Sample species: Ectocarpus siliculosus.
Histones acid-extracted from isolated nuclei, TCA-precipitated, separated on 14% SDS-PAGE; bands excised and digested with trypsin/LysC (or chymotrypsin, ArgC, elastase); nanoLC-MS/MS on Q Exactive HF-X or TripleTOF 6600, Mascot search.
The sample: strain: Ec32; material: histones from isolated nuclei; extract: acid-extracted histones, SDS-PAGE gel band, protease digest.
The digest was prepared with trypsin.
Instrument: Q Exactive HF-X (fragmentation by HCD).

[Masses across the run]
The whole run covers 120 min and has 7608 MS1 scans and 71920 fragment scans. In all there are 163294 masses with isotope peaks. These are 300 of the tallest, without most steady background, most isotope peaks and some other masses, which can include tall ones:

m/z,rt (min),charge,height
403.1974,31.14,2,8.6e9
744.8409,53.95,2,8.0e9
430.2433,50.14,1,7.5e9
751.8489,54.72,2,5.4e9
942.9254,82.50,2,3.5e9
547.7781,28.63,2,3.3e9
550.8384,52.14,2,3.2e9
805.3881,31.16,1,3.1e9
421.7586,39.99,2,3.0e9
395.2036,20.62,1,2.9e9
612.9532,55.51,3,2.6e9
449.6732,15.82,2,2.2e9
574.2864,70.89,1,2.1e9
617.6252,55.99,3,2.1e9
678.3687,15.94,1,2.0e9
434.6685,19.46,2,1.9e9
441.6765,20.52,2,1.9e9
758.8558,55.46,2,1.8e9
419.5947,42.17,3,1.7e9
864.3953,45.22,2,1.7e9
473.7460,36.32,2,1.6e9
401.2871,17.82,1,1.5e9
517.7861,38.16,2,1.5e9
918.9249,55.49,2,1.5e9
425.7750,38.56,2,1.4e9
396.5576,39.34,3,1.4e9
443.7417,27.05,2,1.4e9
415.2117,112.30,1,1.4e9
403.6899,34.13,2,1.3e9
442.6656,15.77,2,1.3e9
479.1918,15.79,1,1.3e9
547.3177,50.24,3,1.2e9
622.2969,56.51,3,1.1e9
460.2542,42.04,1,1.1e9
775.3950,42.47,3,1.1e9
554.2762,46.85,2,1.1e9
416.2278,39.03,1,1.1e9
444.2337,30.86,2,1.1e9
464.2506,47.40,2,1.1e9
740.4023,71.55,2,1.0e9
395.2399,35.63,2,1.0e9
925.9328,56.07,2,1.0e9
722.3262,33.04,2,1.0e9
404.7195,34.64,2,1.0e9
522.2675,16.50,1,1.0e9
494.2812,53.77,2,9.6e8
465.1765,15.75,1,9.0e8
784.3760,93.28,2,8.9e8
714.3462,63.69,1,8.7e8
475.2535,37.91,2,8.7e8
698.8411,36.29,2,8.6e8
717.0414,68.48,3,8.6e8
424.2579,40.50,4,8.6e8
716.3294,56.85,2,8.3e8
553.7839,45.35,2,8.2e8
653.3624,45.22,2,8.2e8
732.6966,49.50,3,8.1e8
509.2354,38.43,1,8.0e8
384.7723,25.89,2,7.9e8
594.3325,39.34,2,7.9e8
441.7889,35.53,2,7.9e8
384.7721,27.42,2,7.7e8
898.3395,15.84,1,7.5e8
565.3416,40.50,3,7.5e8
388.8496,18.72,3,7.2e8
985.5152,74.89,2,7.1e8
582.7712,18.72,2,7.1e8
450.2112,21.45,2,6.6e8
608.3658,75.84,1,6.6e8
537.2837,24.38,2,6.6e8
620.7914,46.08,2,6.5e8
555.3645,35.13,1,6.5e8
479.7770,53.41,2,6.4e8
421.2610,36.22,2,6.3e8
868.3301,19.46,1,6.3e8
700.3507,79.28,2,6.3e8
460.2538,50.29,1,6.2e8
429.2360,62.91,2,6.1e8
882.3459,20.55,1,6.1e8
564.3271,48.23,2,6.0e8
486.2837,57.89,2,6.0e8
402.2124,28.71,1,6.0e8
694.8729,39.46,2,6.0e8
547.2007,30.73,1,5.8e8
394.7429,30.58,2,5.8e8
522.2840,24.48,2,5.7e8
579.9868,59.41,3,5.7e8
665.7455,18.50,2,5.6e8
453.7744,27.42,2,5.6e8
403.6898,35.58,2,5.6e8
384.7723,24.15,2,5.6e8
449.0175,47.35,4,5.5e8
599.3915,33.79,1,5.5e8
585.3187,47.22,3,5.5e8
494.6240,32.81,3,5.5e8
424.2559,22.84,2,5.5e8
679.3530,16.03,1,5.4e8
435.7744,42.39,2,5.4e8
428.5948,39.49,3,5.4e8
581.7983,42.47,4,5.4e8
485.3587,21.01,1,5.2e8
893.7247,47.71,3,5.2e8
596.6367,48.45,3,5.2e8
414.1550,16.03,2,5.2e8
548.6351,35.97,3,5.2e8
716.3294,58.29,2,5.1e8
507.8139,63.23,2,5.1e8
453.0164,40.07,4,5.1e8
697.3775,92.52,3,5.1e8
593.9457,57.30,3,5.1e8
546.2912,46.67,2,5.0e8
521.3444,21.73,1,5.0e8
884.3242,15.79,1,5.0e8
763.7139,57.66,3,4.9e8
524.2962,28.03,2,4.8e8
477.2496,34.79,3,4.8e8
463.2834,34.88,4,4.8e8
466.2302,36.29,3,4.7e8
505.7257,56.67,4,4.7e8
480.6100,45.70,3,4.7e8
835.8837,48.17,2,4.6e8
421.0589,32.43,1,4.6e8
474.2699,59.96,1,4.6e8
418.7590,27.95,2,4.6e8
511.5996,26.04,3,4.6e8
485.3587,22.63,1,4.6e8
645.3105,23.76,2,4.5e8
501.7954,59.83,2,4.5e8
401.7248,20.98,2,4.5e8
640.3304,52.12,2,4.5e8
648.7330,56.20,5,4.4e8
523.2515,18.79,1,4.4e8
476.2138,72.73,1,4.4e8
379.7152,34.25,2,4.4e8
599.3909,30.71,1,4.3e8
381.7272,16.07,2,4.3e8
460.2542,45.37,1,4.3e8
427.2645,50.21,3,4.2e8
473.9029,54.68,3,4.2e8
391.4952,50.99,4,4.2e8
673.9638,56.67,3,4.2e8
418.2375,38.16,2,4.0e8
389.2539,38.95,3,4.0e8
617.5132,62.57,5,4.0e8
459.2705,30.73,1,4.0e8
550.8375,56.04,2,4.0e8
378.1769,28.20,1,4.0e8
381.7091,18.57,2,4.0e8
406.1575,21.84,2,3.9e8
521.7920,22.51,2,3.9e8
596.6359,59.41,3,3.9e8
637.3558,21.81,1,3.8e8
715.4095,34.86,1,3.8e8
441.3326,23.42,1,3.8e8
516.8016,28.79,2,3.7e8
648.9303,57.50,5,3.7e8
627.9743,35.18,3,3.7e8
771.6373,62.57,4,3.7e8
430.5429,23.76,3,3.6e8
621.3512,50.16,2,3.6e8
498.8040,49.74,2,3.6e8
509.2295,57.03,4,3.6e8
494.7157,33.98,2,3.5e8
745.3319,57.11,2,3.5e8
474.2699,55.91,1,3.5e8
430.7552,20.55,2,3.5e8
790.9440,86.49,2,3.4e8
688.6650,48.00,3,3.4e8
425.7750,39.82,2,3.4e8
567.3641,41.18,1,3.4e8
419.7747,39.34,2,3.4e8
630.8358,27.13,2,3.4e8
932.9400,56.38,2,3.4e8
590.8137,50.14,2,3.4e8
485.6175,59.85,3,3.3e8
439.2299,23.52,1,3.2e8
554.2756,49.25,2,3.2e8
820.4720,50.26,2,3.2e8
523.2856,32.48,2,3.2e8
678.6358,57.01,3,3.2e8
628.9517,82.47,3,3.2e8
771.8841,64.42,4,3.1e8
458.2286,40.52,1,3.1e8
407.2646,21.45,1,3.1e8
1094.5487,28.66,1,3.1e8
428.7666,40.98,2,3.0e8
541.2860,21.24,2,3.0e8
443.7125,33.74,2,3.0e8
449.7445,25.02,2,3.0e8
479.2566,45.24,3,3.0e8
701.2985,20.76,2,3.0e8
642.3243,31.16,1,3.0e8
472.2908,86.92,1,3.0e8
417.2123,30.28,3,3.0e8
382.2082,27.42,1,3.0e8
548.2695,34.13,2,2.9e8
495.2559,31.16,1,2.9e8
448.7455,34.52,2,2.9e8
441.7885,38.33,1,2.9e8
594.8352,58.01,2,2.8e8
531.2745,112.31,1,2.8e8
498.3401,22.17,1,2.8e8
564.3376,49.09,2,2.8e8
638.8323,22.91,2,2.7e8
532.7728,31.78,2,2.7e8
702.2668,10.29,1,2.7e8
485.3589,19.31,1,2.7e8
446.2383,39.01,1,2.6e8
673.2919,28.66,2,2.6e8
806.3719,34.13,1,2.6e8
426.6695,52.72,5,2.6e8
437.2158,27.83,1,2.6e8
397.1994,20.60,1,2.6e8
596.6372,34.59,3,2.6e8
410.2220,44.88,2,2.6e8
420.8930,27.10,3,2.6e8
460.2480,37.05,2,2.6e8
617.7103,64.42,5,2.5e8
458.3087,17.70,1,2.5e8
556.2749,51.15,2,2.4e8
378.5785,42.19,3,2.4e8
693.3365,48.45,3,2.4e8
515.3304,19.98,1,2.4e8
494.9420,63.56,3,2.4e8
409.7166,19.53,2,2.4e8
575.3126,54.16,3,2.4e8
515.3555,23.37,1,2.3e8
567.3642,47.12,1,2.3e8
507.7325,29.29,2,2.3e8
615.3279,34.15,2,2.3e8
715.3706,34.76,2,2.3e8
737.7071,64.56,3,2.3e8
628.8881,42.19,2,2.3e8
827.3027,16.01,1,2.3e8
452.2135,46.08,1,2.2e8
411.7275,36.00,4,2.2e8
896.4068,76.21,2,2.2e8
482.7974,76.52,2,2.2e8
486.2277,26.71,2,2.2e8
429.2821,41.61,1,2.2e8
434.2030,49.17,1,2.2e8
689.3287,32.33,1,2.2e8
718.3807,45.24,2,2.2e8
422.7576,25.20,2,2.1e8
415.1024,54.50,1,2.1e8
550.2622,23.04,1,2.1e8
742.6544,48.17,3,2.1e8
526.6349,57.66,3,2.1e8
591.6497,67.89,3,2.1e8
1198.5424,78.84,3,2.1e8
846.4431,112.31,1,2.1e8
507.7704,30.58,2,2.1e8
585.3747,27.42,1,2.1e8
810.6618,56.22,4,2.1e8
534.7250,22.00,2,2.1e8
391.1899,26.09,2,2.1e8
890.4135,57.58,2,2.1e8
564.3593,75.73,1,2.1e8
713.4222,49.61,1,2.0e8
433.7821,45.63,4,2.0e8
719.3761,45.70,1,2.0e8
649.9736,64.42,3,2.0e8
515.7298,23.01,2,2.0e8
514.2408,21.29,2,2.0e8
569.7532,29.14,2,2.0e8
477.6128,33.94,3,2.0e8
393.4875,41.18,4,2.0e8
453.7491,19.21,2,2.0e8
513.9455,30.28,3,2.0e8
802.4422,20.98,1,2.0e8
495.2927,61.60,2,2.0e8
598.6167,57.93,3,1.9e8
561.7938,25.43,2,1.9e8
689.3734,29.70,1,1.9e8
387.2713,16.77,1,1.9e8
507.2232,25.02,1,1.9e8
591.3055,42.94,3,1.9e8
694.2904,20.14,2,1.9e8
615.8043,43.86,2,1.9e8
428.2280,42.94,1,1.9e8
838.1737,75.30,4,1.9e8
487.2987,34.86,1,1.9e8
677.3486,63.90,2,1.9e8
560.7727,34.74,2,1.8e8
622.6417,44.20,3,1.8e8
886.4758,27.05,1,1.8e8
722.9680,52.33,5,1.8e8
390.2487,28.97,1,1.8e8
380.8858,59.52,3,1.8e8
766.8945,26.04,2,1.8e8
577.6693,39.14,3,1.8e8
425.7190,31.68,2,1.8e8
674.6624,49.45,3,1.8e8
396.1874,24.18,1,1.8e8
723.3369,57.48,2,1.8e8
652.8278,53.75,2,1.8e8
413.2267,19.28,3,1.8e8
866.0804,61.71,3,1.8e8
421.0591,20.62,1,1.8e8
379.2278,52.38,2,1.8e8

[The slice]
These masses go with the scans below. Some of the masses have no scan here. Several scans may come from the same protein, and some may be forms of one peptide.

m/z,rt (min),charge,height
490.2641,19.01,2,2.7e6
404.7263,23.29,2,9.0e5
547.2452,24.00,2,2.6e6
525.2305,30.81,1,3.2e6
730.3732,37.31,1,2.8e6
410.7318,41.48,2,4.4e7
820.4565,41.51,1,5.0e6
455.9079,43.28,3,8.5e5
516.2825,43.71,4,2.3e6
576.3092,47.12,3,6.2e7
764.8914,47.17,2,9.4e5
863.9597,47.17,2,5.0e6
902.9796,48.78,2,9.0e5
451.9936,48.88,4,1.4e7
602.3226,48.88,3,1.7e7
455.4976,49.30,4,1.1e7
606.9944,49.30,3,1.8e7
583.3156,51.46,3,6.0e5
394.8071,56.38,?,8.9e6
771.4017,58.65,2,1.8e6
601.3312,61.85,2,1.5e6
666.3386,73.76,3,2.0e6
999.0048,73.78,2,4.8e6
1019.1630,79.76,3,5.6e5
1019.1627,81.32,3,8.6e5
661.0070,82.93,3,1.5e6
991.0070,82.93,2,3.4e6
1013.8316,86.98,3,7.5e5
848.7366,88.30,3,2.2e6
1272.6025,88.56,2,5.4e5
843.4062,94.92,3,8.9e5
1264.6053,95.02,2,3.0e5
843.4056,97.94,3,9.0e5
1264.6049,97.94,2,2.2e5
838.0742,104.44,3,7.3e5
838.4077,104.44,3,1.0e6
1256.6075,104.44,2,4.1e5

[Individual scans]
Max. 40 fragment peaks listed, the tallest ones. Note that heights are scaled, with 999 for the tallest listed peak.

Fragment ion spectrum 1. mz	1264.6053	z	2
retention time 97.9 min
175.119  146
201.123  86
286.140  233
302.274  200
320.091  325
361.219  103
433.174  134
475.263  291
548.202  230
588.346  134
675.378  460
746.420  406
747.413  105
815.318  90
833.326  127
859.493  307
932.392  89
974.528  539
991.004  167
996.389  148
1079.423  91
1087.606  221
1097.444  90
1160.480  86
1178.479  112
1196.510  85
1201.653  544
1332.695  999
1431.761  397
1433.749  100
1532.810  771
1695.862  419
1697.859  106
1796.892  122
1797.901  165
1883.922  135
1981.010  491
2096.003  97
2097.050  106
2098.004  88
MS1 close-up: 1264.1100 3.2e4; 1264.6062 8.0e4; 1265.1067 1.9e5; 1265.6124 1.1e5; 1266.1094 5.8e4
Best candidate: DLGM[+15.9949]DPSTYTVMNLDLASLNSVR
Chance of being right: 99%
From: protochlorophyllide reductase (POR, D8LBZ8)
Assignments: y1 (175.12), a2 (201.12), b3 (286.14), int(GM[+15.9949]D) (320.09), y3 (361.22), b4 (433.17), y4 (475.26), b5 (548.20), y5 (588.35), y6 (675.38), y7 (746.42), b8-H2O (815.32), b8 (833.33), y8 (859.49), b9-CH4SO (932.39), y9 (974.53), y18²⁺ (991.00), b9 (996.39), b10-H2O (1079.42), y10 (1087.61), b10 (1097.44), b11 (1196.51), y11 (1201.65), y12 (1332.70), y13 (1431.76), y14 (1532.81), y15 (1695.86), y18 (1981.01)

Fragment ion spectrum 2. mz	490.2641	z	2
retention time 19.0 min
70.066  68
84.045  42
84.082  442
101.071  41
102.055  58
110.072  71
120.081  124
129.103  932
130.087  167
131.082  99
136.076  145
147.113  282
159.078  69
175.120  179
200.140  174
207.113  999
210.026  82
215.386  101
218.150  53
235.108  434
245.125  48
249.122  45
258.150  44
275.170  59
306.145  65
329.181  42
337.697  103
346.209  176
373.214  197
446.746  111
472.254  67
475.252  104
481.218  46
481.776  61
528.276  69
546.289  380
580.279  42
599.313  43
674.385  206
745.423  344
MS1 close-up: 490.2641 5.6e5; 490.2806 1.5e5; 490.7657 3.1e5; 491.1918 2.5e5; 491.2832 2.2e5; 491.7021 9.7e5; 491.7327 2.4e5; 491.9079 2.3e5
Best candidate: SFAKAEAGAK
Chance of being right: 99%
From: protochlorophyllide reductase (POR, D8LBZ8)
Assignments: imm(E-H2O) (84.05), imm(K-NH3) (84.08), imm(E) (102.06), imm(F) (120.08), y1-H2O (129.10), y1-NH3 (130.09), y1 (147.11), y2-H2O (200.14), a2 (207.11), y2 (218.15), b2 (235.11), y3 (275.17), b3 (306.15), y4-NH3 (329.18), y7²⁺ (337.70), y4 (346.21), y8²⁺ (373.21), y9²⁺ (446.75), y5 (475.25), y6-H2O (528.28), y6 (546.29), y7 (674.39), y8 (745.42)

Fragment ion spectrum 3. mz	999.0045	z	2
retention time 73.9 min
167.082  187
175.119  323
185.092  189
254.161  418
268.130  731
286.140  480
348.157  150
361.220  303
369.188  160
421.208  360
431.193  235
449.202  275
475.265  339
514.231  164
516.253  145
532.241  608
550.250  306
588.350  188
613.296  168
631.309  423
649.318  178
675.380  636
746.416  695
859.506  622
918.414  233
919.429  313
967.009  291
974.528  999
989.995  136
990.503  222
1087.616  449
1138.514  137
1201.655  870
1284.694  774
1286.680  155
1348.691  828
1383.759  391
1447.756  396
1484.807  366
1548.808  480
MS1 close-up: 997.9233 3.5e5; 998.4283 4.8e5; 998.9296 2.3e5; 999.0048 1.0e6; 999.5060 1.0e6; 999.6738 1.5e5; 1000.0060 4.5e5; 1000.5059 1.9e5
Relative to scan 1, this peptide measures about 531.20 Da lighter. Shared peaks include scan 1's y4, y5, y6, y7, y8, y9, y10 and y11.
Best candidate: PSTYTVM[+15.9949]NLDLASLNSVR
Chance of being right: 99%
From: protochlorophyllide reductase (POR, D8LBZ8)
Assignments: b2-H2O (167.08), y1 (175.12), b2 (185.09), b3-H2O (268.13), b3 (286.14), int(TVM[+15.9949]) (348.16), y3 (361.22), a4 (421.21), b4-H2O (431.19), b4 (449.20), y4 (475.27), b5-H2O (532.24), b5 (550.25), y5 (588.35), b6-H2O (631.31), b6 (649.32), y6 (675.38), y7 (746.42), y8 (859.51), prec-CH4SO²⁺ (967.01), y9 (974.53), prec-H2O²⁺ (990.00), prec-NH3²⁺ (990.50), y10 (1087.62), b10 (1138.51), y11 (1201.66), y12-CH4SO (1284.69), y12 (1348.69), y13-CH4SO (1383.76), y13 (1447.76), y14-CH4SO (1484.81), y14 (1548.81)

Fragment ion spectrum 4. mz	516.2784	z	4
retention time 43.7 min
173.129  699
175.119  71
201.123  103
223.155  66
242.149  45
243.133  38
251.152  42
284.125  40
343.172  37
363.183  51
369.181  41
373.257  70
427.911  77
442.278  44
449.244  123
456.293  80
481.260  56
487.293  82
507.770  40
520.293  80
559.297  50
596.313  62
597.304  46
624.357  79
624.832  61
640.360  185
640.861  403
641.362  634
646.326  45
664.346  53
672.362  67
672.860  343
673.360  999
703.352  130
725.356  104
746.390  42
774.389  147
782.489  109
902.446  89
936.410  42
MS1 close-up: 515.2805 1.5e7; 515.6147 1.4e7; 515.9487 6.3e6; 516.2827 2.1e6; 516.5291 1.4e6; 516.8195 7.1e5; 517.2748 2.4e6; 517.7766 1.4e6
Best candidate: VK[+14.0157]PDALVC[+57.0215]NAAVWHPKDK
Chance of being right: 60%
From: protochlorophyllide reductase (POR, D8LBZ8), if the peptide is right
Assignments: b8²⁺ (449.24), y4 (487.29), y5 (624.36), y16-NH3²⁺ (902.45)

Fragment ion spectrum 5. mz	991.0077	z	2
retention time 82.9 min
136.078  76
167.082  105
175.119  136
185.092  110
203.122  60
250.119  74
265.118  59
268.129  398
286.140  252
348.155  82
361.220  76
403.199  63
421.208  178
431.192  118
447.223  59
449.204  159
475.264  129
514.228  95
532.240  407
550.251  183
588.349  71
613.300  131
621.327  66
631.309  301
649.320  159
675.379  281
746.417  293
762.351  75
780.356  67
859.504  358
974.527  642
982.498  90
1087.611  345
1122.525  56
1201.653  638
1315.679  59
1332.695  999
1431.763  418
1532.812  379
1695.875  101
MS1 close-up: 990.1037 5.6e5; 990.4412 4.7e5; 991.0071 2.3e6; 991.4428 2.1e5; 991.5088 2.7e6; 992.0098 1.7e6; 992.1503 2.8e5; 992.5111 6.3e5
Relative to scan 3, this peptide measures about 15.99 Da lighter. The peaks in common include that scan's y4, y5, y6, y7, y8, y9, y10 and y11. Moved by the same mass: scan 3's y12 to 1332.70, y13 to 1431.76, y14 to 1532.81.
Best candidate: PSTYTVMNLDLASLNSVR
Chance of being right: 99%
From: protochlorophyllide reductase (POR, D8LBZ8)
Assignments: imm(Y) (136.08), b2-H2O (167.08), y1 (175.12), b2 (185.09), int(TY) (265.12), b3-H2O (268.13), b3 (286.14), y3 (361.22), a4 (421.21), b4-H2O (431.19), b4 (449.20), y4 (475.26), b5-H2O (532.24), b5 (550.25), y5 (588.35), a6 (621.33), b6-H2O (631.31), b6 (649.32), y6 (675.38), y7 (746.42), b7-H2O (762.35), b7 (780.36), y8 (859.50), y9 (974.53), prec-NH3²⁺ (982.50), y10 (1087.61), y11 (1201.65), y12-NH3 (1315.68), y12 (1332.70), y13 (1431.76), y14 (1532.81), y15 (1695.88)

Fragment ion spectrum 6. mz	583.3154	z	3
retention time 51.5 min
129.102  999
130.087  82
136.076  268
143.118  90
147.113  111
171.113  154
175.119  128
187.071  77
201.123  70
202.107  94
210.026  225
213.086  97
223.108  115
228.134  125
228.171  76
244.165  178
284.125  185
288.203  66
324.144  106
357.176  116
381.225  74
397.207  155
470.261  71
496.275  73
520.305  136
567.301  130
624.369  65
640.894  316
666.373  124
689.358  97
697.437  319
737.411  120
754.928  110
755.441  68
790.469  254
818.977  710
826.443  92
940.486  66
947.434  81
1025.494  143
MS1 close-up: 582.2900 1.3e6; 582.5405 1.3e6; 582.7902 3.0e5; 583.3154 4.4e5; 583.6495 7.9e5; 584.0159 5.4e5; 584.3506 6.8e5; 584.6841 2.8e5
Best candidate: VKPDALVCNAAVWHPK
Chance of being right: 99%
From: protochlorophyllide reductase (POR, D8LBZ8)
Assignments: y1-H2O (129.10), y1-NH3 (130.09), y1 (147.11), b2 (228.17), y2 (244.17), y3 (381.23), y4 (567.30), b6 (624.37), y5 (666.37), y6 (737.41), b8 (826.44), b9 (940.49), y9 (1025.49)

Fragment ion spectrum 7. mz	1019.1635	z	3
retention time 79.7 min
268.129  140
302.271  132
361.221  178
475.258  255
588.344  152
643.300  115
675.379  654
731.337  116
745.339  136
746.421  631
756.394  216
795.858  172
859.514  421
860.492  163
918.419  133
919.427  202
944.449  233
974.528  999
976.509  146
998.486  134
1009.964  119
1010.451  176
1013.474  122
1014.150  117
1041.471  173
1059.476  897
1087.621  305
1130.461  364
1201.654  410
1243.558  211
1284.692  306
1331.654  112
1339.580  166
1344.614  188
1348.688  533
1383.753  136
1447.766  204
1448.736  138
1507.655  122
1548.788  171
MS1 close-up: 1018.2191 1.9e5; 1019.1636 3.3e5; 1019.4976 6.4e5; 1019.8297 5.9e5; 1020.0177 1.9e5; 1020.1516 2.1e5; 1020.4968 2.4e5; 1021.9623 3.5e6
Against scan 1, this peptide measures about 527.27 Da heavier. Recurring here: scan 1's y3, y4, y5, y6, y7, y9, y10 and y11.
Best candidate: AEAGAKDLGMDPSTYTVM[+15.9949]NLDLASLNSVR
Chance of being right: 99%
From: protochlorophyllide reductase (POR, D8LBZ8)
Assignments: y3 (361.22), y4 (475.26), y5 (588.34), b7 (643.30), y6 (675.38), b15-H2O²⁺ (745.34), y7 (746.42), b8 (756.39), b16-H2O²⁺ (795.86), y8 (859.51), b10 (944.45), y9 (974.53), prec-NH3³⁺ (1013.47), b20²⁺ (1041.47), b11 (1059.48), y10 (1087.62), y11 (1201.65), b13 (1243.56), y12-CH4SO (1284.69), y12-NH3 (1331.65), b14 (1344.61), y12 (1348.69), y13-CH4SO (1383.75), y13 (1447.77), b15 (1507.66), y14 (1548.79)

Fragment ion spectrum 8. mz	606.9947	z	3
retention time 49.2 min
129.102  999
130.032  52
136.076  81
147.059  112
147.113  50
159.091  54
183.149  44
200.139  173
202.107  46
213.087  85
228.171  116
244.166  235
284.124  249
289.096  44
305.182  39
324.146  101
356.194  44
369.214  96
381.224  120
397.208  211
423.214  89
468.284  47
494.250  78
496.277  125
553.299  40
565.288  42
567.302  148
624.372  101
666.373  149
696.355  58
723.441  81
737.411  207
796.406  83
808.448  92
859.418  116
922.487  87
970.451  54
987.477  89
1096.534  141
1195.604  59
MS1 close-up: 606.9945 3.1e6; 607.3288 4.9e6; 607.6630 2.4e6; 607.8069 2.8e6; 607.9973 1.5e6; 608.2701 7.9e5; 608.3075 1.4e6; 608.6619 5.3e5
Against scan 6, this peptide measures about 71.04 Da heavier. Shared peaks include that scan's y1, y2, y3, y4, y5 and y6.
Best candidate: VK[+14.0157]PDALVC[+57.0215]NAAVWHPK
Chance of being right: 70%
Could also be: VKPD[+14.0157]ALVC[+57.0215]NAAVWHPK, 25%; VK[+14.0157]PDAVLC[+57.0215]NAAVWHPK, 5%
From: protochlorophyllide reductase (POR, D8LBZ8)
Assignments, assuming the first: y1-H2O (129.10), y1 (147.11), imm(W) (159.09), y2 (244.17), int(PDA) (284.12), int(NAAV) (356.19), y3 (381.22), int(PDAL) (397.21), int(VWH) (423.21), y13³⁺ (494.25), int(PDALV) (496.28), y4 (567.30), y5 (666.37), y6 (737.41), y7 (808.45), y8 (922.49)

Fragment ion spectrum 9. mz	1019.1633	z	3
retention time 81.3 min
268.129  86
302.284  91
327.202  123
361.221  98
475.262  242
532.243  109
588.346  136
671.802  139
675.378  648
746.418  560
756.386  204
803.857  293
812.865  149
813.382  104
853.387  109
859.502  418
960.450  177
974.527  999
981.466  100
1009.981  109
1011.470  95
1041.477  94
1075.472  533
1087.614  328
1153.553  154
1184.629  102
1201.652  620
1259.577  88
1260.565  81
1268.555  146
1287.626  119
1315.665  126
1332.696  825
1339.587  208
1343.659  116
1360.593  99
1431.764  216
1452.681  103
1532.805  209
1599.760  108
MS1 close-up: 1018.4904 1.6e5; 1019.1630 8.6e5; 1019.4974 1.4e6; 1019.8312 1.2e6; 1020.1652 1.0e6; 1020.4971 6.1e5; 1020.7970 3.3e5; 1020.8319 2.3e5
Same precursor as scan 7, but 2 min later. A modification may sit on another residue here, which would move the fragments between the two sites. Shared peaks include that scan's y4, y5, y6, y7, y8, y9, y10 and y11.
Best candidate: AEAGAKDLGM[+15.9949]DPSTYTVMNLDLASLNSVR
Chance of being right: 99%
From: protochlorophyllide reductase (POR, D8LBZ8)
Assignments: y3 (361.22), y4 (475.26), y5 (588.35), b14-H2O²⁺ (671.80), y6 (675.38), y7 (746.42), b8 (756.39), b16-H2O²⁺ (803.86), b16²⁺ (812.87), b17-H2O²⁺ (853.39), y8 (859.50), b10 (960.45), y9 (974.53), b11-CH4SO (1011.47), b20²⁺ (1041.48), b11 (1075.47), y10 (1087.61), y11-NH3 (1184.63), y11 (1201.65), b13 (1259.58), y12-NH3 (1315.67), y12 (1332.70), b14 (1360.59), y13 (1431.76), y14 (1532.81)

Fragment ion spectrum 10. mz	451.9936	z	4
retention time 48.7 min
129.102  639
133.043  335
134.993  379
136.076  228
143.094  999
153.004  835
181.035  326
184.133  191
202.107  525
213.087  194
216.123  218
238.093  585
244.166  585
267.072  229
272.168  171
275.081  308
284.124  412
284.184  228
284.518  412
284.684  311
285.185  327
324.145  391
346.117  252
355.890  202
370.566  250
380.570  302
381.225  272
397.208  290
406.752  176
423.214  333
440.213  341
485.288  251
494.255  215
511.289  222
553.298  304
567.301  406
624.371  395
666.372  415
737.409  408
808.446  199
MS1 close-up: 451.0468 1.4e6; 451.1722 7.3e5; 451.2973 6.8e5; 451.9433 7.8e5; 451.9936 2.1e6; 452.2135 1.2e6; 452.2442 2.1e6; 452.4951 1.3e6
Compared with scan 6, this peptide measures about 57.02 Da heavier. Shared peaks include that scan's b6, y2, y3, y4, y5 and y6.
Best candidate: VKPDALVC[+57.0215]NAAVWHPK
Chance of being right: 99%
From: protochlorophyllide reductase (POR, D8LBZ8)
Assignments: y1-H2O (129.10), imm(C(cam)) (133.04), y2 (244.17), int(PDA) (284.12), int(C[+57.0215]NA) (346.12), y3 (381.23), int(PDAL) (397.21), int(VWH) (423.21), y13³⁺ (494.26), b5 (511.29), y4 (567.30), b6 (624.37), y5 (666.37), y6 (737.41), y7 (808.45)

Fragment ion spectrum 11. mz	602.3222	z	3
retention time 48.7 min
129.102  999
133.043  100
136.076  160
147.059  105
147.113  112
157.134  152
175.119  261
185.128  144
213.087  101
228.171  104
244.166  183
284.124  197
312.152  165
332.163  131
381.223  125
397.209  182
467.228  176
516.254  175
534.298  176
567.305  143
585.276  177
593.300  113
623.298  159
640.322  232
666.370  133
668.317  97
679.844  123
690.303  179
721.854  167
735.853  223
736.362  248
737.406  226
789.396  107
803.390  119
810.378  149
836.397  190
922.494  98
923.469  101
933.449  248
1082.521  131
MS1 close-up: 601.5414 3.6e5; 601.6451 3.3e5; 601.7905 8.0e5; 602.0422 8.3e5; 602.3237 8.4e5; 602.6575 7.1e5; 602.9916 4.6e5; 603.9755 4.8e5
Same neutral mass as scan 10, at another charge and at about the same time. The peaks in common include that scan's y2, y3, y4, y5 and y6.
Best candidate: VKPDALVC[+57.0215]NAAVWHPK
Chance of being right: 99%
From: protochlorophyllide reductase (POR, D8LBZ8)
Assignments: y1-H2O (129.10), imm(C(cam)) (133.04), y1 (147.11), b2 (228.17), y2 (244.17), y3 (381.22), y4 (567.31), y5 (666.37), y6 (737.41), y14²⁺ (789.40), y8 (922.49), y9 (1082.52)

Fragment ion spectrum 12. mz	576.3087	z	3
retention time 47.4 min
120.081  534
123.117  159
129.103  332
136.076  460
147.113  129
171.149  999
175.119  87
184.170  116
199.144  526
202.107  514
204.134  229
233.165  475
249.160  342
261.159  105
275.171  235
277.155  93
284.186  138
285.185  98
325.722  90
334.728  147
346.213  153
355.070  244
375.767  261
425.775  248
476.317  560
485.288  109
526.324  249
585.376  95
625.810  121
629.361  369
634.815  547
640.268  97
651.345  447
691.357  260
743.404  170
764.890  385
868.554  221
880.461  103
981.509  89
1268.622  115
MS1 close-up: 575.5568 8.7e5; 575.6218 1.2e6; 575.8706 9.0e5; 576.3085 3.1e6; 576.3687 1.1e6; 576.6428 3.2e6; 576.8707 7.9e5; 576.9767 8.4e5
Best candidate: VVFIGTETHNPGSIAGK
Chance of being right: 99%
From: protochlorophyllide reductase (POR, D8LBZ8)
Assignments: imm(F) (120.08), y1-H2O (129.10), y1 (147.11), a2 (171.15), b2 (199.14), y2 (204.13), int(FI-CO) (233.17), int(FI) (261.16), y3 (275.17), b3 (346.21), y13-H2O²⁺ (625.81), y7 (629.36), y13²⁺ (634.82), y14²⁺ (691.36), y8 (743.40), y15²⁺ (764.89), y9 (880.46), y10 (981.51), y13 (1268.62)

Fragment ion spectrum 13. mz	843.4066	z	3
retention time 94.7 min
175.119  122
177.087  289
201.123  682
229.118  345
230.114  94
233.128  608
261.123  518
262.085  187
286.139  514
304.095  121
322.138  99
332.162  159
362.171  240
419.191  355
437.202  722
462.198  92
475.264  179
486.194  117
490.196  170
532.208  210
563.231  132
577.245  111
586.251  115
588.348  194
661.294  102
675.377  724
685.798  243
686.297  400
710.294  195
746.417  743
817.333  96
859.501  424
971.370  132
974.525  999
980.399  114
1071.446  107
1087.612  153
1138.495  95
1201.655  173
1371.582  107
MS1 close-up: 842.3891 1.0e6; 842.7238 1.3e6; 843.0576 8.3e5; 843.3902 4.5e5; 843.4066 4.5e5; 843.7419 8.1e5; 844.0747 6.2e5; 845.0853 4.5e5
The same neutral mass as scan 1, in a different charge state, but 3 min earlier. A modification may sit on another residue here, which would move the fragments between the two sites. Shared peaks include that scan's y4, y5, y6, y7, y8, y9, y10 and y11.
Best candidate: DLGMDPSTYTVM[+15.9949]NLDLASLNSVR
Chance of being right: 99%
From: protochlorophyllide reductase (POR, D8LBZ8)
Assignments: y1 (175.12), a2 (201.12), b2 (229.12), int(M[+15.9949]N) (262.09), b3 (286.14), int(GMD) (304.10), int(TVM[+15.9949]N) (462.20), y4 (475.26), int(M[+15.9949]NLD) (490.20), b5 (532.21), y5 (588.35), y6 (675.38), y7 (746.42), b8 (817.33), y8 (859.50), y9 (974.53), b9 (980.40), y10 (1087.61), y11 (1201.66)

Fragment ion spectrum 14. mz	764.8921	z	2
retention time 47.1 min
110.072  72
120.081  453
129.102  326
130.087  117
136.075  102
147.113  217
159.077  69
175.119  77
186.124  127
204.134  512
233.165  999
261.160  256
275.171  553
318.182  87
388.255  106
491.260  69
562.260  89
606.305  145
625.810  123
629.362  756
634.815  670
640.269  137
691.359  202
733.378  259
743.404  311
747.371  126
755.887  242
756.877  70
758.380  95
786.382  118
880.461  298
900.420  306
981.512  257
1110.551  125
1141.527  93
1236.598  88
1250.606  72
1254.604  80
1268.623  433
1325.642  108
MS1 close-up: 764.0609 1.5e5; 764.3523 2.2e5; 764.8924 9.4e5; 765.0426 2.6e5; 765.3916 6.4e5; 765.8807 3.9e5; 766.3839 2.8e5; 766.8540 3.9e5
Relative to scan 12, the neutral mass is about 198.13 Da lighter. Recurring here: that scan's y3, y7, y8, y9, y10, y13, y13²⁺ and y14²⁺.
Best candidate: FIGTETHNPGSIAGK
Chance of being right: 99%
From: protochlorophyllide reductase (POR, D8LBZ8)
Assignments: imm(H) (110.07), imm(F) (120.08), y1-H2O (129.10), y1-NH3 (130.09), y1 (147.11), int(GT) (159.08), y2-H2O (186.12), y2 (204.13), a2 (233.17), b2 (261.16), y3 (275.17), b3 (318.18), y4 (388.26), y10²⁺ (491.26), b11-H2O²⁺ (562.26), y12²⁺ (606.31), y13-H2O²⁺ (625.81), y7 (629.36), y13²⁺ (634.82), y14²⁺ (691.36), y8 (743.40), prec-H2O²⁺ (755.89), a7 (758.38), b7 (786.38), y9 (880.46), b8 (900.42), y10 (981.51), y11 (1110.55), b11 (1141.53), b12-H2O (1236.60), y13-H2O (1250.61), b12 (1254.60), y13 (1268.62), b13 (1325.64)

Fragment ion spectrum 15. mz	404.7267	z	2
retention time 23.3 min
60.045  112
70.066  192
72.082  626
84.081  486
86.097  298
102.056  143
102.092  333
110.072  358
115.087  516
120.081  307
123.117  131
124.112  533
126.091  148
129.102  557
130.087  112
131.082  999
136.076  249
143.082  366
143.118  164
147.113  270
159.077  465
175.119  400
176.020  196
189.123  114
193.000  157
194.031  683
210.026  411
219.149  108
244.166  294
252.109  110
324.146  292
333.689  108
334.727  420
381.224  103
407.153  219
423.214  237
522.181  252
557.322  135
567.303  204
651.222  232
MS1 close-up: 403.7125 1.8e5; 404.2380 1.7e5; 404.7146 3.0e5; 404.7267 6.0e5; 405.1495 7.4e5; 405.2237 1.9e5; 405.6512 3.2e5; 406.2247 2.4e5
Against scan 6, the neutral mass is about 939.49 Da lighter. Shared peaks include that scan's y1, y2, y3 and y4.
Best candidate: AAVWHPK
Chance of being right: 99%
From: protochlorophyllide reductase (POR, D8LBZ8)
Assignments: imm(P) (70.07), imm(V) (72.08), imm(K-NH3) (84.08), imm(H) (110.07), a2 (115.09), y1-H2O (129.10), y1-NH3 (130.09), b2 (143.08), y1 (147.11), y2 (244.17), y5²⁺ (333.69), y3 (381.22), int(VWH) (423.21), y4 (567.30)

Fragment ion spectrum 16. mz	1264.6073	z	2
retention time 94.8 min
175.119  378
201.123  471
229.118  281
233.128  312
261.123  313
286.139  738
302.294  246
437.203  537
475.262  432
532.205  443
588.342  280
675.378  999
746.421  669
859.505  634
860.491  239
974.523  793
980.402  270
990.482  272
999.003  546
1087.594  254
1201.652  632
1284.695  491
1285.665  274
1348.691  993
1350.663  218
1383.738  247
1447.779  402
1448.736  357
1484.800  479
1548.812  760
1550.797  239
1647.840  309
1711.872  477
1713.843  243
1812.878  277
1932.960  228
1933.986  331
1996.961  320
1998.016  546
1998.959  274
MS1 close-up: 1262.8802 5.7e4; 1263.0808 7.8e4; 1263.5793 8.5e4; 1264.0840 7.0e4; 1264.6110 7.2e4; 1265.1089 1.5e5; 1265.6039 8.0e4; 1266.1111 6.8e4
Same neutral mass as scan 13, in a different charge state and at about the same time. Shared peaks include that scan's y4, y5, y6, y7, y8, y9, y10 and y11.
Best candidate: DLGMDPSTYTVM[+15.9949]NLDLASLNSVR
Chance of being right: 99%
From: protochlorophyllide reductase (POR, D8LBZ8)
Assignments: y1 (175.12), a2 (201.12), b2 (229.12), b3 (286.14), y4 (475.26), b5 (532.21), y5 (588.34), y6 (675.38), y7 (746.42), y8 (859.51), y9 (974.52), b9 (980.40), y18-NH3²⁺ (990.48), y18²⁺ (999.00), y10 (1087.59), y11 (1201.65), y12-CH4SO (1284.70), y12 (1348.69), y13 (1447.78), y14-CH4SO (1484.80), y14 (1548.81), y15 (1711.87)

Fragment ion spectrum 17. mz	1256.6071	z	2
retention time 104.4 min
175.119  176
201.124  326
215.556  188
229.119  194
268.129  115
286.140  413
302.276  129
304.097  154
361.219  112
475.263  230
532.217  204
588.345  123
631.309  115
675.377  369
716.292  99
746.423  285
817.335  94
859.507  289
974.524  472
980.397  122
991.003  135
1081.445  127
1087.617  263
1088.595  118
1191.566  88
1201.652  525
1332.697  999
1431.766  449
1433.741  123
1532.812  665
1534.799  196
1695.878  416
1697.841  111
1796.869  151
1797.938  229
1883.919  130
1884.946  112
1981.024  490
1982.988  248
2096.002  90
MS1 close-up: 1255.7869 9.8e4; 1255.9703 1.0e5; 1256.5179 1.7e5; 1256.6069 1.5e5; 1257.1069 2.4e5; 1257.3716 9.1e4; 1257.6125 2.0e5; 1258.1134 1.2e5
Compared with scan 1, this peptide measures about 16.00 Da lighter. Recurring here: that scan's y10, y11, y12, y13, y14, y15, y18 and y18²⁺. Shifted by that mass: that scan's b5 to 532.22, b8 to 817.34, b9 to 980.40, b10 to 1081.45.
Best candidate: DLGMDPSTYTVMNLDLASLNSVR
Chance of being right: 99%
From: protochlorophyllide reductase (POR, D8LBZ8)
Assignments: y1 (175.12), a2 (201.12), b2 (229.12), b3-H2O (268.13), b3 (286.14), int(GMD) (304.10), y3 (361.22), y4 (475.26), b5 (532.22), y5 (588.35), y6 (675.38), b7 (716.29), y7 (746.42), b8 (817.34), y8 (859.51), y9 (974.52), b9 (980.40), y18²⁺ (991.00), b10 (1081.45), y10 (1087.62), y11 (1201.65), y12 (1332.70), y13 (1431.77), y14 (1532.81), y15 (1695.88), y18 (1981.02), y19 (2096.00)

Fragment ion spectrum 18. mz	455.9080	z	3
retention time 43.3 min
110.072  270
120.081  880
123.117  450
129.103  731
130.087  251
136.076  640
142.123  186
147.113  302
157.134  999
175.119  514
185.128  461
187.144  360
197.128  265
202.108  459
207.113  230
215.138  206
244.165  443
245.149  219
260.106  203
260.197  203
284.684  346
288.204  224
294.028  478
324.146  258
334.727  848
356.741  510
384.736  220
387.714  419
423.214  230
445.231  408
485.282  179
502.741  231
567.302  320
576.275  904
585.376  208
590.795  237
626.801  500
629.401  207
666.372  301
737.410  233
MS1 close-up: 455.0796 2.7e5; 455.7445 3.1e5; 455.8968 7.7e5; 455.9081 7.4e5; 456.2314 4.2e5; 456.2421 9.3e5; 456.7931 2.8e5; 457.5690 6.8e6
Against scan 6, this peptide measures about 382.22 Da lighter. Recurring here: scan 6's y1, y2, y4, y5 and y6.
Best candidate: ALVC[+57.0215]NAAVWHPK
Chance of being right: 99%
From: protochlorophyllide reductase (POR, D8LBZ8)
Assignments: imm(H) (110.07), y1-H2O (129.10), y1-NH3 (130.09), y1 (147.11), a2 (157.13), b2 (185.13), y2 (244.17), int(VWH) (423.21), y4 (567.30), y5 (666.37), y6 (737.41)

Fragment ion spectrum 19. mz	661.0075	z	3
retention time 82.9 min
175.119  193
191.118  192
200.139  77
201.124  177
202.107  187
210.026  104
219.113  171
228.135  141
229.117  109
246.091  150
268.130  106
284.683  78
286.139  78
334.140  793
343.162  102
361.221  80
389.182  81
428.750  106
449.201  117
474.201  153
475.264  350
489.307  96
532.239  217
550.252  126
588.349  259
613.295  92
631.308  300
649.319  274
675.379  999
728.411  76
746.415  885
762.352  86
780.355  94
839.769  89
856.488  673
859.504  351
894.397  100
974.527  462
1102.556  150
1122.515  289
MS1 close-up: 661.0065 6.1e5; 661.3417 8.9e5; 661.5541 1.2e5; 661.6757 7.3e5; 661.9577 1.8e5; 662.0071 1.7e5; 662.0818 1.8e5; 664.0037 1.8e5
Same neutral mass as scan 5, at another charge and at about the same time. Recurring here: that scan's y1, y3, y4, y5, y6, y7, y8 and y9.
Best candidate: PSTYTVMNLDLASLNSVR
Chance of being right: 99%
From: protochlorophyllide reductase (POR, D8LBZ8)
Assignments: y1 (175.12), int(NL-CO) (200.14), int(TV) (201.12), int(NL) (228.14), int(LD) (229.12), int(MN) (246.09), b3-H2O (268.13), b3 (286.14), int(NLD) (343.16), y3 (361.22), b4 (449.20), int(MNLD) (474.20), y4 (475.26), b5-H2O (532.24), b5 (550.25), y5 (588.35), b6-H2O (631.31), b6 (649.32), y6 (675.38), y7-H2O (728.41), y7 (746.42), b7-H2O (762.35), b7 (780.36), y8 (859.50), b8 (894.40), y9 (974.53), b10 (1122.52)

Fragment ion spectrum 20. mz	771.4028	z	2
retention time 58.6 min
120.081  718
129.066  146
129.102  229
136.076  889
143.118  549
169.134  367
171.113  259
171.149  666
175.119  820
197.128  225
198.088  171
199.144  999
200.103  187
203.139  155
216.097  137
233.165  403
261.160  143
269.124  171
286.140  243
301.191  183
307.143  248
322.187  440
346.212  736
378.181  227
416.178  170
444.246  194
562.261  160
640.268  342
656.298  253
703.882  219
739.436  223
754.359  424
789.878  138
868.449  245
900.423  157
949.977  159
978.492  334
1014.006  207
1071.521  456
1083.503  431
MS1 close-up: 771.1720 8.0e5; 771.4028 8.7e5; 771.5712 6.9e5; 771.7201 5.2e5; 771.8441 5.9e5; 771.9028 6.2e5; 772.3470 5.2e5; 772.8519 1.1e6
Compared with scan 12, the neutral mass is about 185.11 Da lighter. Recurring here: scan 12's b2 and b3. Shifted by that mass: scan 12's y7 to 444.25 (y5 here), y13 to 1083.50 (y11 here).
Best candidate: VVFIGTETHNPGSIA
Chance of being right: 75%
From: protochlorophyllide reductase (POR, D8LBZ8), if the peptide is right
Assignments: imm(F) (120.08), a2 (171.15), b2 (199.14), y2 (203.14), int(NPG) (269.12), b3 (346.21), y5 (444.25), y11 (1083.50)

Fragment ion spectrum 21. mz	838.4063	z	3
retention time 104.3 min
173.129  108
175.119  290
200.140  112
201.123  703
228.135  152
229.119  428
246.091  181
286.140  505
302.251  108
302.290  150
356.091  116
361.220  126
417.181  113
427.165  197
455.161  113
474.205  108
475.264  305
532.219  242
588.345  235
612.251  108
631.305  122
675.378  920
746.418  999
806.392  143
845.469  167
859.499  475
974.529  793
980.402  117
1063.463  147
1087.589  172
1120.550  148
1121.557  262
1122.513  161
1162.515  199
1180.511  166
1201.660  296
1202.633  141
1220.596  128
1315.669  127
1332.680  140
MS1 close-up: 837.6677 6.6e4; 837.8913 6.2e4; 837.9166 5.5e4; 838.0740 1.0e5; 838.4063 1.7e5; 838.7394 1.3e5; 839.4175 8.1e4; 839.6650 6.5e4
Best candidate: DLGMDPSTYTVMNLDLASLNSVR at M+1
Chance of being right: 99%
From: protochlorophyllide reductase (POR, D8LBZ8)
Assignments: y1 (175.12), int(NL-CO) (200.14), a2 (201.12), int(NL) (228.14), b2 (229.12), int(MN) (246.09), b3 (286.14), y3 (361.22), b4 (417.18), int(MNLD) (474.21), y4 (475.26), y5 (588.35), y6 (675.38), y7 (746.42), y8 (859.50), y9 (974.53), b9 (980.40), b11-H2O (1162.52), b11 (1180.51), y11 (1201.66), y12-NH3 (1315.67)

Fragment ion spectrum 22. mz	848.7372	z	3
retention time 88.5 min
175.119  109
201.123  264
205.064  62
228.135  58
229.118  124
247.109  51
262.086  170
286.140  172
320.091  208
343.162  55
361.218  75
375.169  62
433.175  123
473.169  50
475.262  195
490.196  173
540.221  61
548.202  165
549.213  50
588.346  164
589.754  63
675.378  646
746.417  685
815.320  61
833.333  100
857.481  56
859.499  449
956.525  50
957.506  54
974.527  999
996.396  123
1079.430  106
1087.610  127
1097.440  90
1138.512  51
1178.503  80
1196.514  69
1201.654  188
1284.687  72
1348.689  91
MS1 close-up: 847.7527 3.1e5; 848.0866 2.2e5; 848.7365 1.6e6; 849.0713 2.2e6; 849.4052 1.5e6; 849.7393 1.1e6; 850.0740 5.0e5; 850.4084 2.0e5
Against scan 16, this peptide measures about 15.99 Da heavier. Shared peaks include scan 16's y5, y6, y7, y8, y9, y10, y11 and y12. Shifted by that mass: scan 16's b5 to 548.20, b9 to 996.40.
Best candidate: DLGM[+15.9949]DPSTYTVM[+15.9949]NLDLASLNSVR
Chance of being right: 99%
From: protochlorophyllide reductase (POR, D8LBZ8)
Assignments: y1 (175.12), a2 (201.12), int(GM[+15.9949]) (205.06), int(NL) (228.14), b2 (229.12), int(VM[+15.9949]) (247.11), int(M[+15.9949]N) (262.09), b3 (286.14), int(GM[+15.9949]D) (320.09), int(NLD) (343.16), y3 (361.22), int(M[+15.9949]NL) (375.17), b4 (433.18), y4 (475.26), int(M[+15.9949]NLD) (490.20), b5 (548.20), y5 (588.35), y6 (675.38), y7 (746.42), b8-H2O (815.32), b8 (833.33), y8 (859.50), y9-NH3 (957.51), y9 (974.53), b9 (996.40), b10-H2O (1079.43), y10 (1087.61), b10 (1097.44), b11-H2O (1178.50), b11 (1196.51), y11 (1201.65), y12-CH4SO (1284.69), y12 (1348.69)

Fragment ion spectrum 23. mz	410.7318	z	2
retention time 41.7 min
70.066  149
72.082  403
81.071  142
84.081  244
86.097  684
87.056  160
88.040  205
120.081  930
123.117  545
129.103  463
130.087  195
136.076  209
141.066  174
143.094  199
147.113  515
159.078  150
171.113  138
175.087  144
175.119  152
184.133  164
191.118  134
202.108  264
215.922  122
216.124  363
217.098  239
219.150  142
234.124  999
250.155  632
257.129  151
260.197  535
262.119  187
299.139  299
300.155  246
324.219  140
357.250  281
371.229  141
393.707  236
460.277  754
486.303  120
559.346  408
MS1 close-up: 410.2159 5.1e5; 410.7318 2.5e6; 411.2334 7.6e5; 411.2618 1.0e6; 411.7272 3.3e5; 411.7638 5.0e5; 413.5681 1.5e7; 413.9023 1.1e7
Best candidate: NFVAEIK
Chance of being right: 90%
From: protochlorophyllide reductase (POR, D8LBZ8)
Assignments: imm(V) (72.08), imm(K-NH3) (84.08), imm(L/I) (86.10), a1 (87.06), imm(F) (120.08), y1-H2O (129.10), y1-NH3 (130.09), y1 (147.11), int(VA) (171.11), a2 (234.12), y2 (260.20), b2 (262.12), int(VAE) (300.16), y3-H2O (371.23), y4 (460.28), y5 (559.35)

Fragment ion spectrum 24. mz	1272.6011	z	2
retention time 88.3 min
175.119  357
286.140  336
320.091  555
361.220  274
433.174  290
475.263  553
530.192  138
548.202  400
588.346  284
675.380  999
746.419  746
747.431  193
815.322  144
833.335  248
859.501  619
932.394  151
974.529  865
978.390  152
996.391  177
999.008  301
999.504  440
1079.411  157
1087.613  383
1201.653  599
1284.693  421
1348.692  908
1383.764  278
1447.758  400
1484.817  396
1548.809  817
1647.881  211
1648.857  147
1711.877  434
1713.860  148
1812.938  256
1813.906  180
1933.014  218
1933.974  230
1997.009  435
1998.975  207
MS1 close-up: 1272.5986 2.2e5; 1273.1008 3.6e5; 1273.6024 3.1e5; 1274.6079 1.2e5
The same neutral mass as scan 22, at another charge and at about the same time. The peaks in common include that scan's y5, y6, y7, y8, y9, y10, y11 and y12.
Best candidate: DLGM[+15.9949]DPSTYTVM[+15.9949]NLDLASLNSVR
Chance of being right: 99%
From: protochlorophyllide reductase (POR, D8LBZ8)
Assignments: y1 (175.12), b3 (286.14), int(GM[+15.9949]D) (320.09), y3 (361.22), b4 (433.17), y4 (475.26), b5-H2O (530.19), b5 (548.20), y5 (588.35), y6 (675.38), y7 (746.42), b8-H2O (815.32), b8 (833.34), y8 (859.50), y9 (974.53), b9-H2O (978.39), b9 (996.39), y18²⁺ (999.01), y18²⁺+i (999.50), y10 (1087.61), y11 (1201.65), y12-CH4SO (1284.69), y12 (1348.69), y13-CH4SO (1383.76), y13 (1447.76), y14-CH4SO (1484.82), y14 (1548.81), y15-CH4SO (1647.88), y15 (1711.88), y18-CH4SO (1933.01), y18 (1997.01)

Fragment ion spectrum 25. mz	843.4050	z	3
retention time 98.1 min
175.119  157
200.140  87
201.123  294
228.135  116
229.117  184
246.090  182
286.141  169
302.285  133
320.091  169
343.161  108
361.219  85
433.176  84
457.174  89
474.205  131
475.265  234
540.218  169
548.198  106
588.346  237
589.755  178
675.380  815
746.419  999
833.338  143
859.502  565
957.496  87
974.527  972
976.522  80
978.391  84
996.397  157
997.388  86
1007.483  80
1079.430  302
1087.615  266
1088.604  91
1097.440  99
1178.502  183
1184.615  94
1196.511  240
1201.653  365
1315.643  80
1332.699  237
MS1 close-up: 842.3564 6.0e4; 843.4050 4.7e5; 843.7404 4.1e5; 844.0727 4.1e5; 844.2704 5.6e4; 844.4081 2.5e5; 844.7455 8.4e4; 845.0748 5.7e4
The same neutral mass as scan 1, in a different charge state and at about the same time. Shared peaks include scan 1's y5, y6, y7, y8, y9, y10, y11 and y12.
Best candidate: DLGM[+15.9949]DPSTYTVMNLDLASLNSVR
Chance of being right: 99%
From: protochlorophyllide reductase (POR, D8LBZ8)
Assignments: y1 (175.12), int(NL-CO) (200.14), a2 (201.12), int(NL) (228.14), b2 (229.12), int(MN) (246.09), b3 (286.14), int(GM[+15.9949]D) (320.09), int(NLD) (343.16), y3 (361.22), b4 (433.18), int(MNLD) (474.21), y4 (475.27), b5 (548.20), y5 (588.35), y6 (675.38), y7 (746.42), b8 (833.34), y8 (859.50), y9-NH3 (957.50), y9 (974.53), b9-H2O (978.39), b9 (996.40), b10-H2O (1079.43), y10 (1087.62), b10 (1097.44), b11-H2O (1178.50), y11-NH3 (1184.62), b11 (1196.51), y11 (1201.65), y12 (1332.70)

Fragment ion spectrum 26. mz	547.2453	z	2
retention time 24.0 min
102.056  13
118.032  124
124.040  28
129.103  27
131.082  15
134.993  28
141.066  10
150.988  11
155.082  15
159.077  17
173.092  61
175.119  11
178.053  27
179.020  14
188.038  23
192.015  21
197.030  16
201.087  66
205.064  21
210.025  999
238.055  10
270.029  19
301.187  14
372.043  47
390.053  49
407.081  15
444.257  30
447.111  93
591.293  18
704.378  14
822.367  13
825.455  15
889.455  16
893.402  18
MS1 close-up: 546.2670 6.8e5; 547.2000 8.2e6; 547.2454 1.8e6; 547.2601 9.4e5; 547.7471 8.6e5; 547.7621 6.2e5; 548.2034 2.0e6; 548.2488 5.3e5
Best candidate: AEAGAKDLGM[+15.9949]D
Chance of being right: 55%
From: protochlorophyllide reductase (POR, D8LBZ8), if the peptide is right
Assignments: imm(E) (102.06), a2 (173.09), b2 (201.09), y8 (822.37), y9 (893.40)

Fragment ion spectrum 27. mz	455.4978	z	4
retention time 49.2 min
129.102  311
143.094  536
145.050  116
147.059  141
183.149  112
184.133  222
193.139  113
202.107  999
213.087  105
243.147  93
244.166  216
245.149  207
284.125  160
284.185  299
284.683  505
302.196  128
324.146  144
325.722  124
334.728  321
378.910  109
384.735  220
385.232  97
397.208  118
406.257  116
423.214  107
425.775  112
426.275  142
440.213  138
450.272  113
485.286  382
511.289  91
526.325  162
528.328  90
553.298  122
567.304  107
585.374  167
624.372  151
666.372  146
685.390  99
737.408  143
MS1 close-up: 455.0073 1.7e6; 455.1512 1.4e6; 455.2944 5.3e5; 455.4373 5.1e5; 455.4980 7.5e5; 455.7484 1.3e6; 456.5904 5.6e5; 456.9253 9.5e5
Relative to scan 10, the neutral mass is about 14.02 Da heavier. The peaks in common include that scan's y2, y4, y5 and y6.
Best candidate: VK[+14.0157]PDALVC[+57.0215]NAAVWHPK
Chance of being right: 90%
From: protochlorophyllide reductase (POR, D8LBZ8)
Assignments: y1-H2O (129.10), y2 (244.17), y4 (567.30), y5 (666.37), y6 (737.41)

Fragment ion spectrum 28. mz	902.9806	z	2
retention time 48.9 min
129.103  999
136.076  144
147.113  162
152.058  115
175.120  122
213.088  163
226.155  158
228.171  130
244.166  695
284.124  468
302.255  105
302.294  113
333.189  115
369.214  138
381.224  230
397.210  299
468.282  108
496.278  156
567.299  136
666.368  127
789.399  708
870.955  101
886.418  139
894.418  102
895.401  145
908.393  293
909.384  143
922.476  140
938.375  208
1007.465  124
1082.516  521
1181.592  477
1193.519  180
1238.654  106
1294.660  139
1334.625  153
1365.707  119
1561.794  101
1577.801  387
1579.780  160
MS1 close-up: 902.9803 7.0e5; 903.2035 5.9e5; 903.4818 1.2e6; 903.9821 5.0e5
Same neutral mass as scan 10, in a different charge state and at about the same time. Recurring here: that scan's y2, y3, y4 and y5.
Best candidate: VKPDALVC[+57.0215]NAAVWHPK
Chance of being right: 99%
From: protochlorophyllide reductase (POR, D8LBZ8)
Assignments: y1-H2O (129.10), y1 (147.11), int(PD) (213.09), y2-H2O (226.16), b2 (228.17), y2 (244.17), int(PDA) (284.12), y3 (381.22), int(PDAL) (397.21), int(PDALV) (496.28), y4 (567.30), y5 (666.37), y14²⁺ (789.40), y8 (922.48), y9 (1082.52), y10 (1181.59), b12 (1238.65), y11 (1294.66), y12 (1365.71), b14 (1561.79), y14 (1577.80)

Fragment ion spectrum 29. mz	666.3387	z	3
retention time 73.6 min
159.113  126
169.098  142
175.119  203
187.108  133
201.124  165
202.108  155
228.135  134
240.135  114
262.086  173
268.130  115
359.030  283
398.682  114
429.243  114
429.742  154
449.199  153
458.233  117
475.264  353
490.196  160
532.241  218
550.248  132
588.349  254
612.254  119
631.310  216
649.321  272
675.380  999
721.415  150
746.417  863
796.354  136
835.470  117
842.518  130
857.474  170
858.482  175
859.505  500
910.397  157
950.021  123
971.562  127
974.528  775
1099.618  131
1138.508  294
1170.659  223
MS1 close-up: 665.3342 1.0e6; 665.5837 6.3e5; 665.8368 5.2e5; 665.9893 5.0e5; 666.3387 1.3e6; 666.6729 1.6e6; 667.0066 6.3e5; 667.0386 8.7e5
Same neutral mass as scan 3, at another charge and at about the same time. Shared peaks include scan 3's b10, y1, y4, y5, y6, y7, y8 and y9.
Best candidate: PSTYTVM[+15.9949]NLDLASLNSVR
Chance of being right: 99%
From: protochlorophyllide reductase (POR, D8LBZ8)
Assignments: int(SV-CO) (159.11), int(SV-H2O) (169.10), y1 (175.12), int(SV) (187.11), int(TV) (201.12), int(NL) (228.14), int(M[+15.9949]N) (262.09), b3-H2O (268.13), b4 (449.20), y4-NH3 (458.23), y4 (475.26), int(M[+15.9949]NLD) (490.20), b5-H2O (532.24), b5 (550.25), y5 (588.35), b6-H2O (631.31), b6 (649.32), y6 (675.38), y7 (746.42), b7 (796.35), y8 (859.51), b8 (910.40), y9 (974.53), b10 (1138.51)

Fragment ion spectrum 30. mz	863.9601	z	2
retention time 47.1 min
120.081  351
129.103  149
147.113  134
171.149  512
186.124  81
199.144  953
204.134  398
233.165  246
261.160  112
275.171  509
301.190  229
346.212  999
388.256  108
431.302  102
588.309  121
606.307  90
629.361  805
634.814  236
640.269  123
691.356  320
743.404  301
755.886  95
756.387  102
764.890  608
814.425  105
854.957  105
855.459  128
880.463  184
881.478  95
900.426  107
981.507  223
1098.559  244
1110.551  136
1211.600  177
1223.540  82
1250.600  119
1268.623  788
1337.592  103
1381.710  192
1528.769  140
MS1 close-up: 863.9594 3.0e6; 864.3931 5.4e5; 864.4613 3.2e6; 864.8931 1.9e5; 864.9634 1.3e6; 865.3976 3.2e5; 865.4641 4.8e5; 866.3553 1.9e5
The same neutral mass as scan 12, in a different charge state and at about the same time. The peaks in common include scan 12's y7, y8, y9, y10, y13, y13²⁺, y14²⁺ and y15²⁺.
Best candidate: VVFIGTETHNPGSIAGK
Chance of being right: 99%
From: protochlorophyllide reductase (POR, D8LBZ8)
Assignments: imm(F) (120.08), y1-H2O (129.10), y1 (147.11), a2 (171.15), y2-H2O (186.12), b2 (199.14), y2 (204.13), int(FI-CO) (233.17), int(FI) (261.16), y3 (275.17), b3 (346.21), y4 (388.26), y12²⁺ (606.31), y7 (629.36), y13²⁺ (634.81), y14²⁺ (691.36), y8 (743.40), y15-H2O²⁺ (755.89), y15-H2O²⁺+i (756.39), y15²⁺ (764.89), y16²⁺ (814.43), prec-H2O²⁺ (854.96), prec-H2O²⁺+i (855.46), y9 (880.46), y10 (981.51), b10 (1098.56), y11 (1110.55), y12 (1211.60), y13-H2O (1250.60), y13 (1268.62), y14 (1381.71), y15 (1528.77)

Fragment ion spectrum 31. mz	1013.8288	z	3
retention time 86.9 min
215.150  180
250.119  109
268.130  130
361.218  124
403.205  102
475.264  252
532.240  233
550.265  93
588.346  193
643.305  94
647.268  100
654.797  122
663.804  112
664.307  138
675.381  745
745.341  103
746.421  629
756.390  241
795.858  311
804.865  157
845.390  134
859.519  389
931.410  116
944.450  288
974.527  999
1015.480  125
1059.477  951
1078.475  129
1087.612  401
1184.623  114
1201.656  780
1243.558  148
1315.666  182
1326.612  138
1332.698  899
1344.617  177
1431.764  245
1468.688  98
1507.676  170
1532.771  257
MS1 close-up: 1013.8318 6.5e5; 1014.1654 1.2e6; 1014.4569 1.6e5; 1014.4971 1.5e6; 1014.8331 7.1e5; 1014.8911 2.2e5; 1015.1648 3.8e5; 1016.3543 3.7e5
Compared with scan 9, this peptide measures about 16.00 Da lighter. Recurring here: that scan's y5, y6, y7, y9, y10, y11, y12 and y13. Shifted by that mass, divided by the ion's charge: that scan's b10 to 944.45, b11 to 1059.48, b13 to 1243.56, b14 to 1344.62, b16²⁺ to 804.87.
Best candidate: AEAGAKDLGMDPSTYTVMNLDLASLNSVR
Chance of being right: 99%
From: protochlorophyllide reductase (POR, D8LBZ8)
Assignments: y3 (361.22), y4 (475.26), y5 (588.35), b7 (643.31), b14-H2O²⁺ (663.80), b14-H2O²⁺+i (664.31), y6 (675.38), b15-H2O²⁺ (745.34), y7 (746.42), b8 (756.39), b16-H2O²⁺ (795.86), b16²⁺ (804.87), b17-H2O²⁺ (845.39), b10 (944.45), y9 (974.53), b11 (1059.48), y10 (1087.61), y11-NH3 (1184.62), y11 (1201.66), b13 (1243.56), y12-NH3 (1315.67), b14-H2O (1326.61), y12 (1332.70), b14 (1344.62), y13 (1431.76), b15 (1507.68)

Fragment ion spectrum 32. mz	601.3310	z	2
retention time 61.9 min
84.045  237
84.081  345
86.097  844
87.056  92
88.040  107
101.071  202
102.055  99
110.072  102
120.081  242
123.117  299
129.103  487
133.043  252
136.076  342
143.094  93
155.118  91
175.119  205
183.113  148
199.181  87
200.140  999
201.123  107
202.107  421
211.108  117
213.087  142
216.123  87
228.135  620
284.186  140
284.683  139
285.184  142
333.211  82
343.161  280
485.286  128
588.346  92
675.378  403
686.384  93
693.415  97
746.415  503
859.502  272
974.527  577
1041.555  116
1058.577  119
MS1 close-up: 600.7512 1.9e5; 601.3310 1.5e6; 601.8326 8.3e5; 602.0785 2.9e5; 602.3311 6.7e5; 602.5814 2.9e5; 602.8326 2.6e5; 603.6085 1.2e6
Compared with scan 19, this peptide measures about 779.35 Da lighter. The peaks in common include scan 19's y1, y5, y6, y7, y8 and y9. Moved by the same mass: scan 19's b10 to 343.16 (b3 here).
Best candidate: NLDLASLNSVR
Chance of being right: 99%
From: protochlorophyllide reductase (POR, D8LBZ8)
Assignments: imm(L/I) (86.10), a1 (87.06), imm(D) (88.04), y1 (175.12), int(SL-H2O) (183.11), a2 (200.14), int(SL) (201.12), b2-NH3 (211.11), b2 (228.14), b3 (343.16), y5 (588.35), y6 (675.38), y7 (746.42), y8 (859.50), y9 (974.53)

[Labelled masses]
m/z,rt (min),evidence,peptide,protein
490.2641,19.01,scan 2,SFAKAEAGAK,POR
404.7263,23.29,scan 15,AAVWHPK,POR
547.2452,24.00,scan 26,AEAGAKDLGM[+15.9949]D (uncertain),"POR, if the peptide is right"
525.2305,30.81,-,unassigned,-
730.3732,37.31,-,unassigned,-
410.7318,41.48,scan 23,NFVAEIK,POR
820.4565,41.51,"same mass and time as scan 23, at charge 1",NFVAEIK,POR
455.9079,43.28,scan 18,ALVC[+57.0215]NAAVWHPK,POR
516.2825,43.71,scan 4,VK[+14.0157]PDALVC[+57.0215]NAAVWHPKDK (uncertain),"POR, if the peptide is right"
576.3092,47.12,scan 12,VVFIGTETHNPGSIAGK,POR
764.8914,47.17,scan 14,FIGTETHNPGSIAGK,POR
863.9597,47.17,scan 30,VVFIGTETHNPGSIAGK,POR
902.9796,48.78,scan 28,VKPDALVC[+57.0215]NAAVWHPK,POR
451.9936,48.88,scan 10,VKPDALVC[+57.0215]NAAVWHPK,POR
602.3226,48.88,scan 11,VKPDALVC[+57.0215]NAAVWHPK,POR
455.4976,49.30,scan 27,VK[+14.0157]PDALVC[+57.0215]NAAVWHPK,POR
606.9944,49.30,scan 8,VK[+14.0157]PDALVC[+57.0215]NAAVWHPK (site uncertain),POR
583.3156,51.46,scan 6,VKPDALVCNAAVWHPK,POR
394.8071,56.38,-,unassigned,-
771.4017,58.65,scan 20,VVFIGTETHNPGSIA (uncertain),"POR, if the peptide is right"
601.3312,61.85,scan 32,NLDLASLNSVR,POR
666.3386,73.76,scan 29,PSTYTVM[+15.9949]NLDLASLNSVR,POR
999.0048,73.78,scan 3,PSTYTVM[+15.9949]NLDLASLNSVR,POR
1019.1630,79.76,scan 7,AEAGAKDLGMDPSTYTVM[+15.9949]NLDLASLNSVR,POR
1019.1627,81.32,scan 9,AEAGAKDLGM[+15.9949]DPSTYTVMNLDLASLNSVR,POR
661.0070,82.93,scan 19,PSTYTVMNLDLASLNSVR,POR
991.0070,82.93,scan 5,PSTYTVMNLDLASLNSVR,POR
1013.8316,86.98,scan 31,AEAGAKDLGMDPSTYTVMNLDLASLNSVR,POR
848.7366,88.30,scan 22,DLGM[+15.9949]DPSTYTVM[+15.9949]NLDLASLNSVR,POR
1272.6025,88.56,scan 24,DLGM[+15.9949]DPSTYTVM[+15.9949]NLDLASLNSVR,POR
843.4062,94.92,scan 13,DLGMDPSTYTVM[+15.9949]NLDLASLNSVR,POR
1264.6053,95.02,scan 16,DLGMDPSTYTVM[+15.9949]NLDLASLNSVR,POR
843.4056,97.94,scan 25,DLGM[+15.9949]DPSTYTVMNLDLASLNSVR,POR
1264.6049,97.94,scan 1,DLGM[+15.9949]DPSTYTVMNLDLASLNSVR,POR
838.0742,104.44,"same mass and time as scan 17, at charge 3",DLGMDPSTYTVMNLDLASLNSVR,POR
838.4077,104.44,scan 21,DLGMDPSTYTVMNLDLASLNSVR at M+1,POR
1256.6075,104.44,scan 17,DLGMDPSTYTVMNLDLASLNSVR,POR

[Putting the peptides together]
- Scans 1, 2, 3, 5, 6, 7, 8, 9, 10, 11, 12, 13, 14, 15, 16, 17, 18, 19, 21, 22, 23, 24, 25, 27, 28, 29, 30, 31 and 32: 11 peptides of protochlorophyllide reductase (POR, D8LBZ8). These scans cover residues 123-162, 166-181 and 219-235 of its 392 residues. Scans 4, 20 and 26 may belong here too.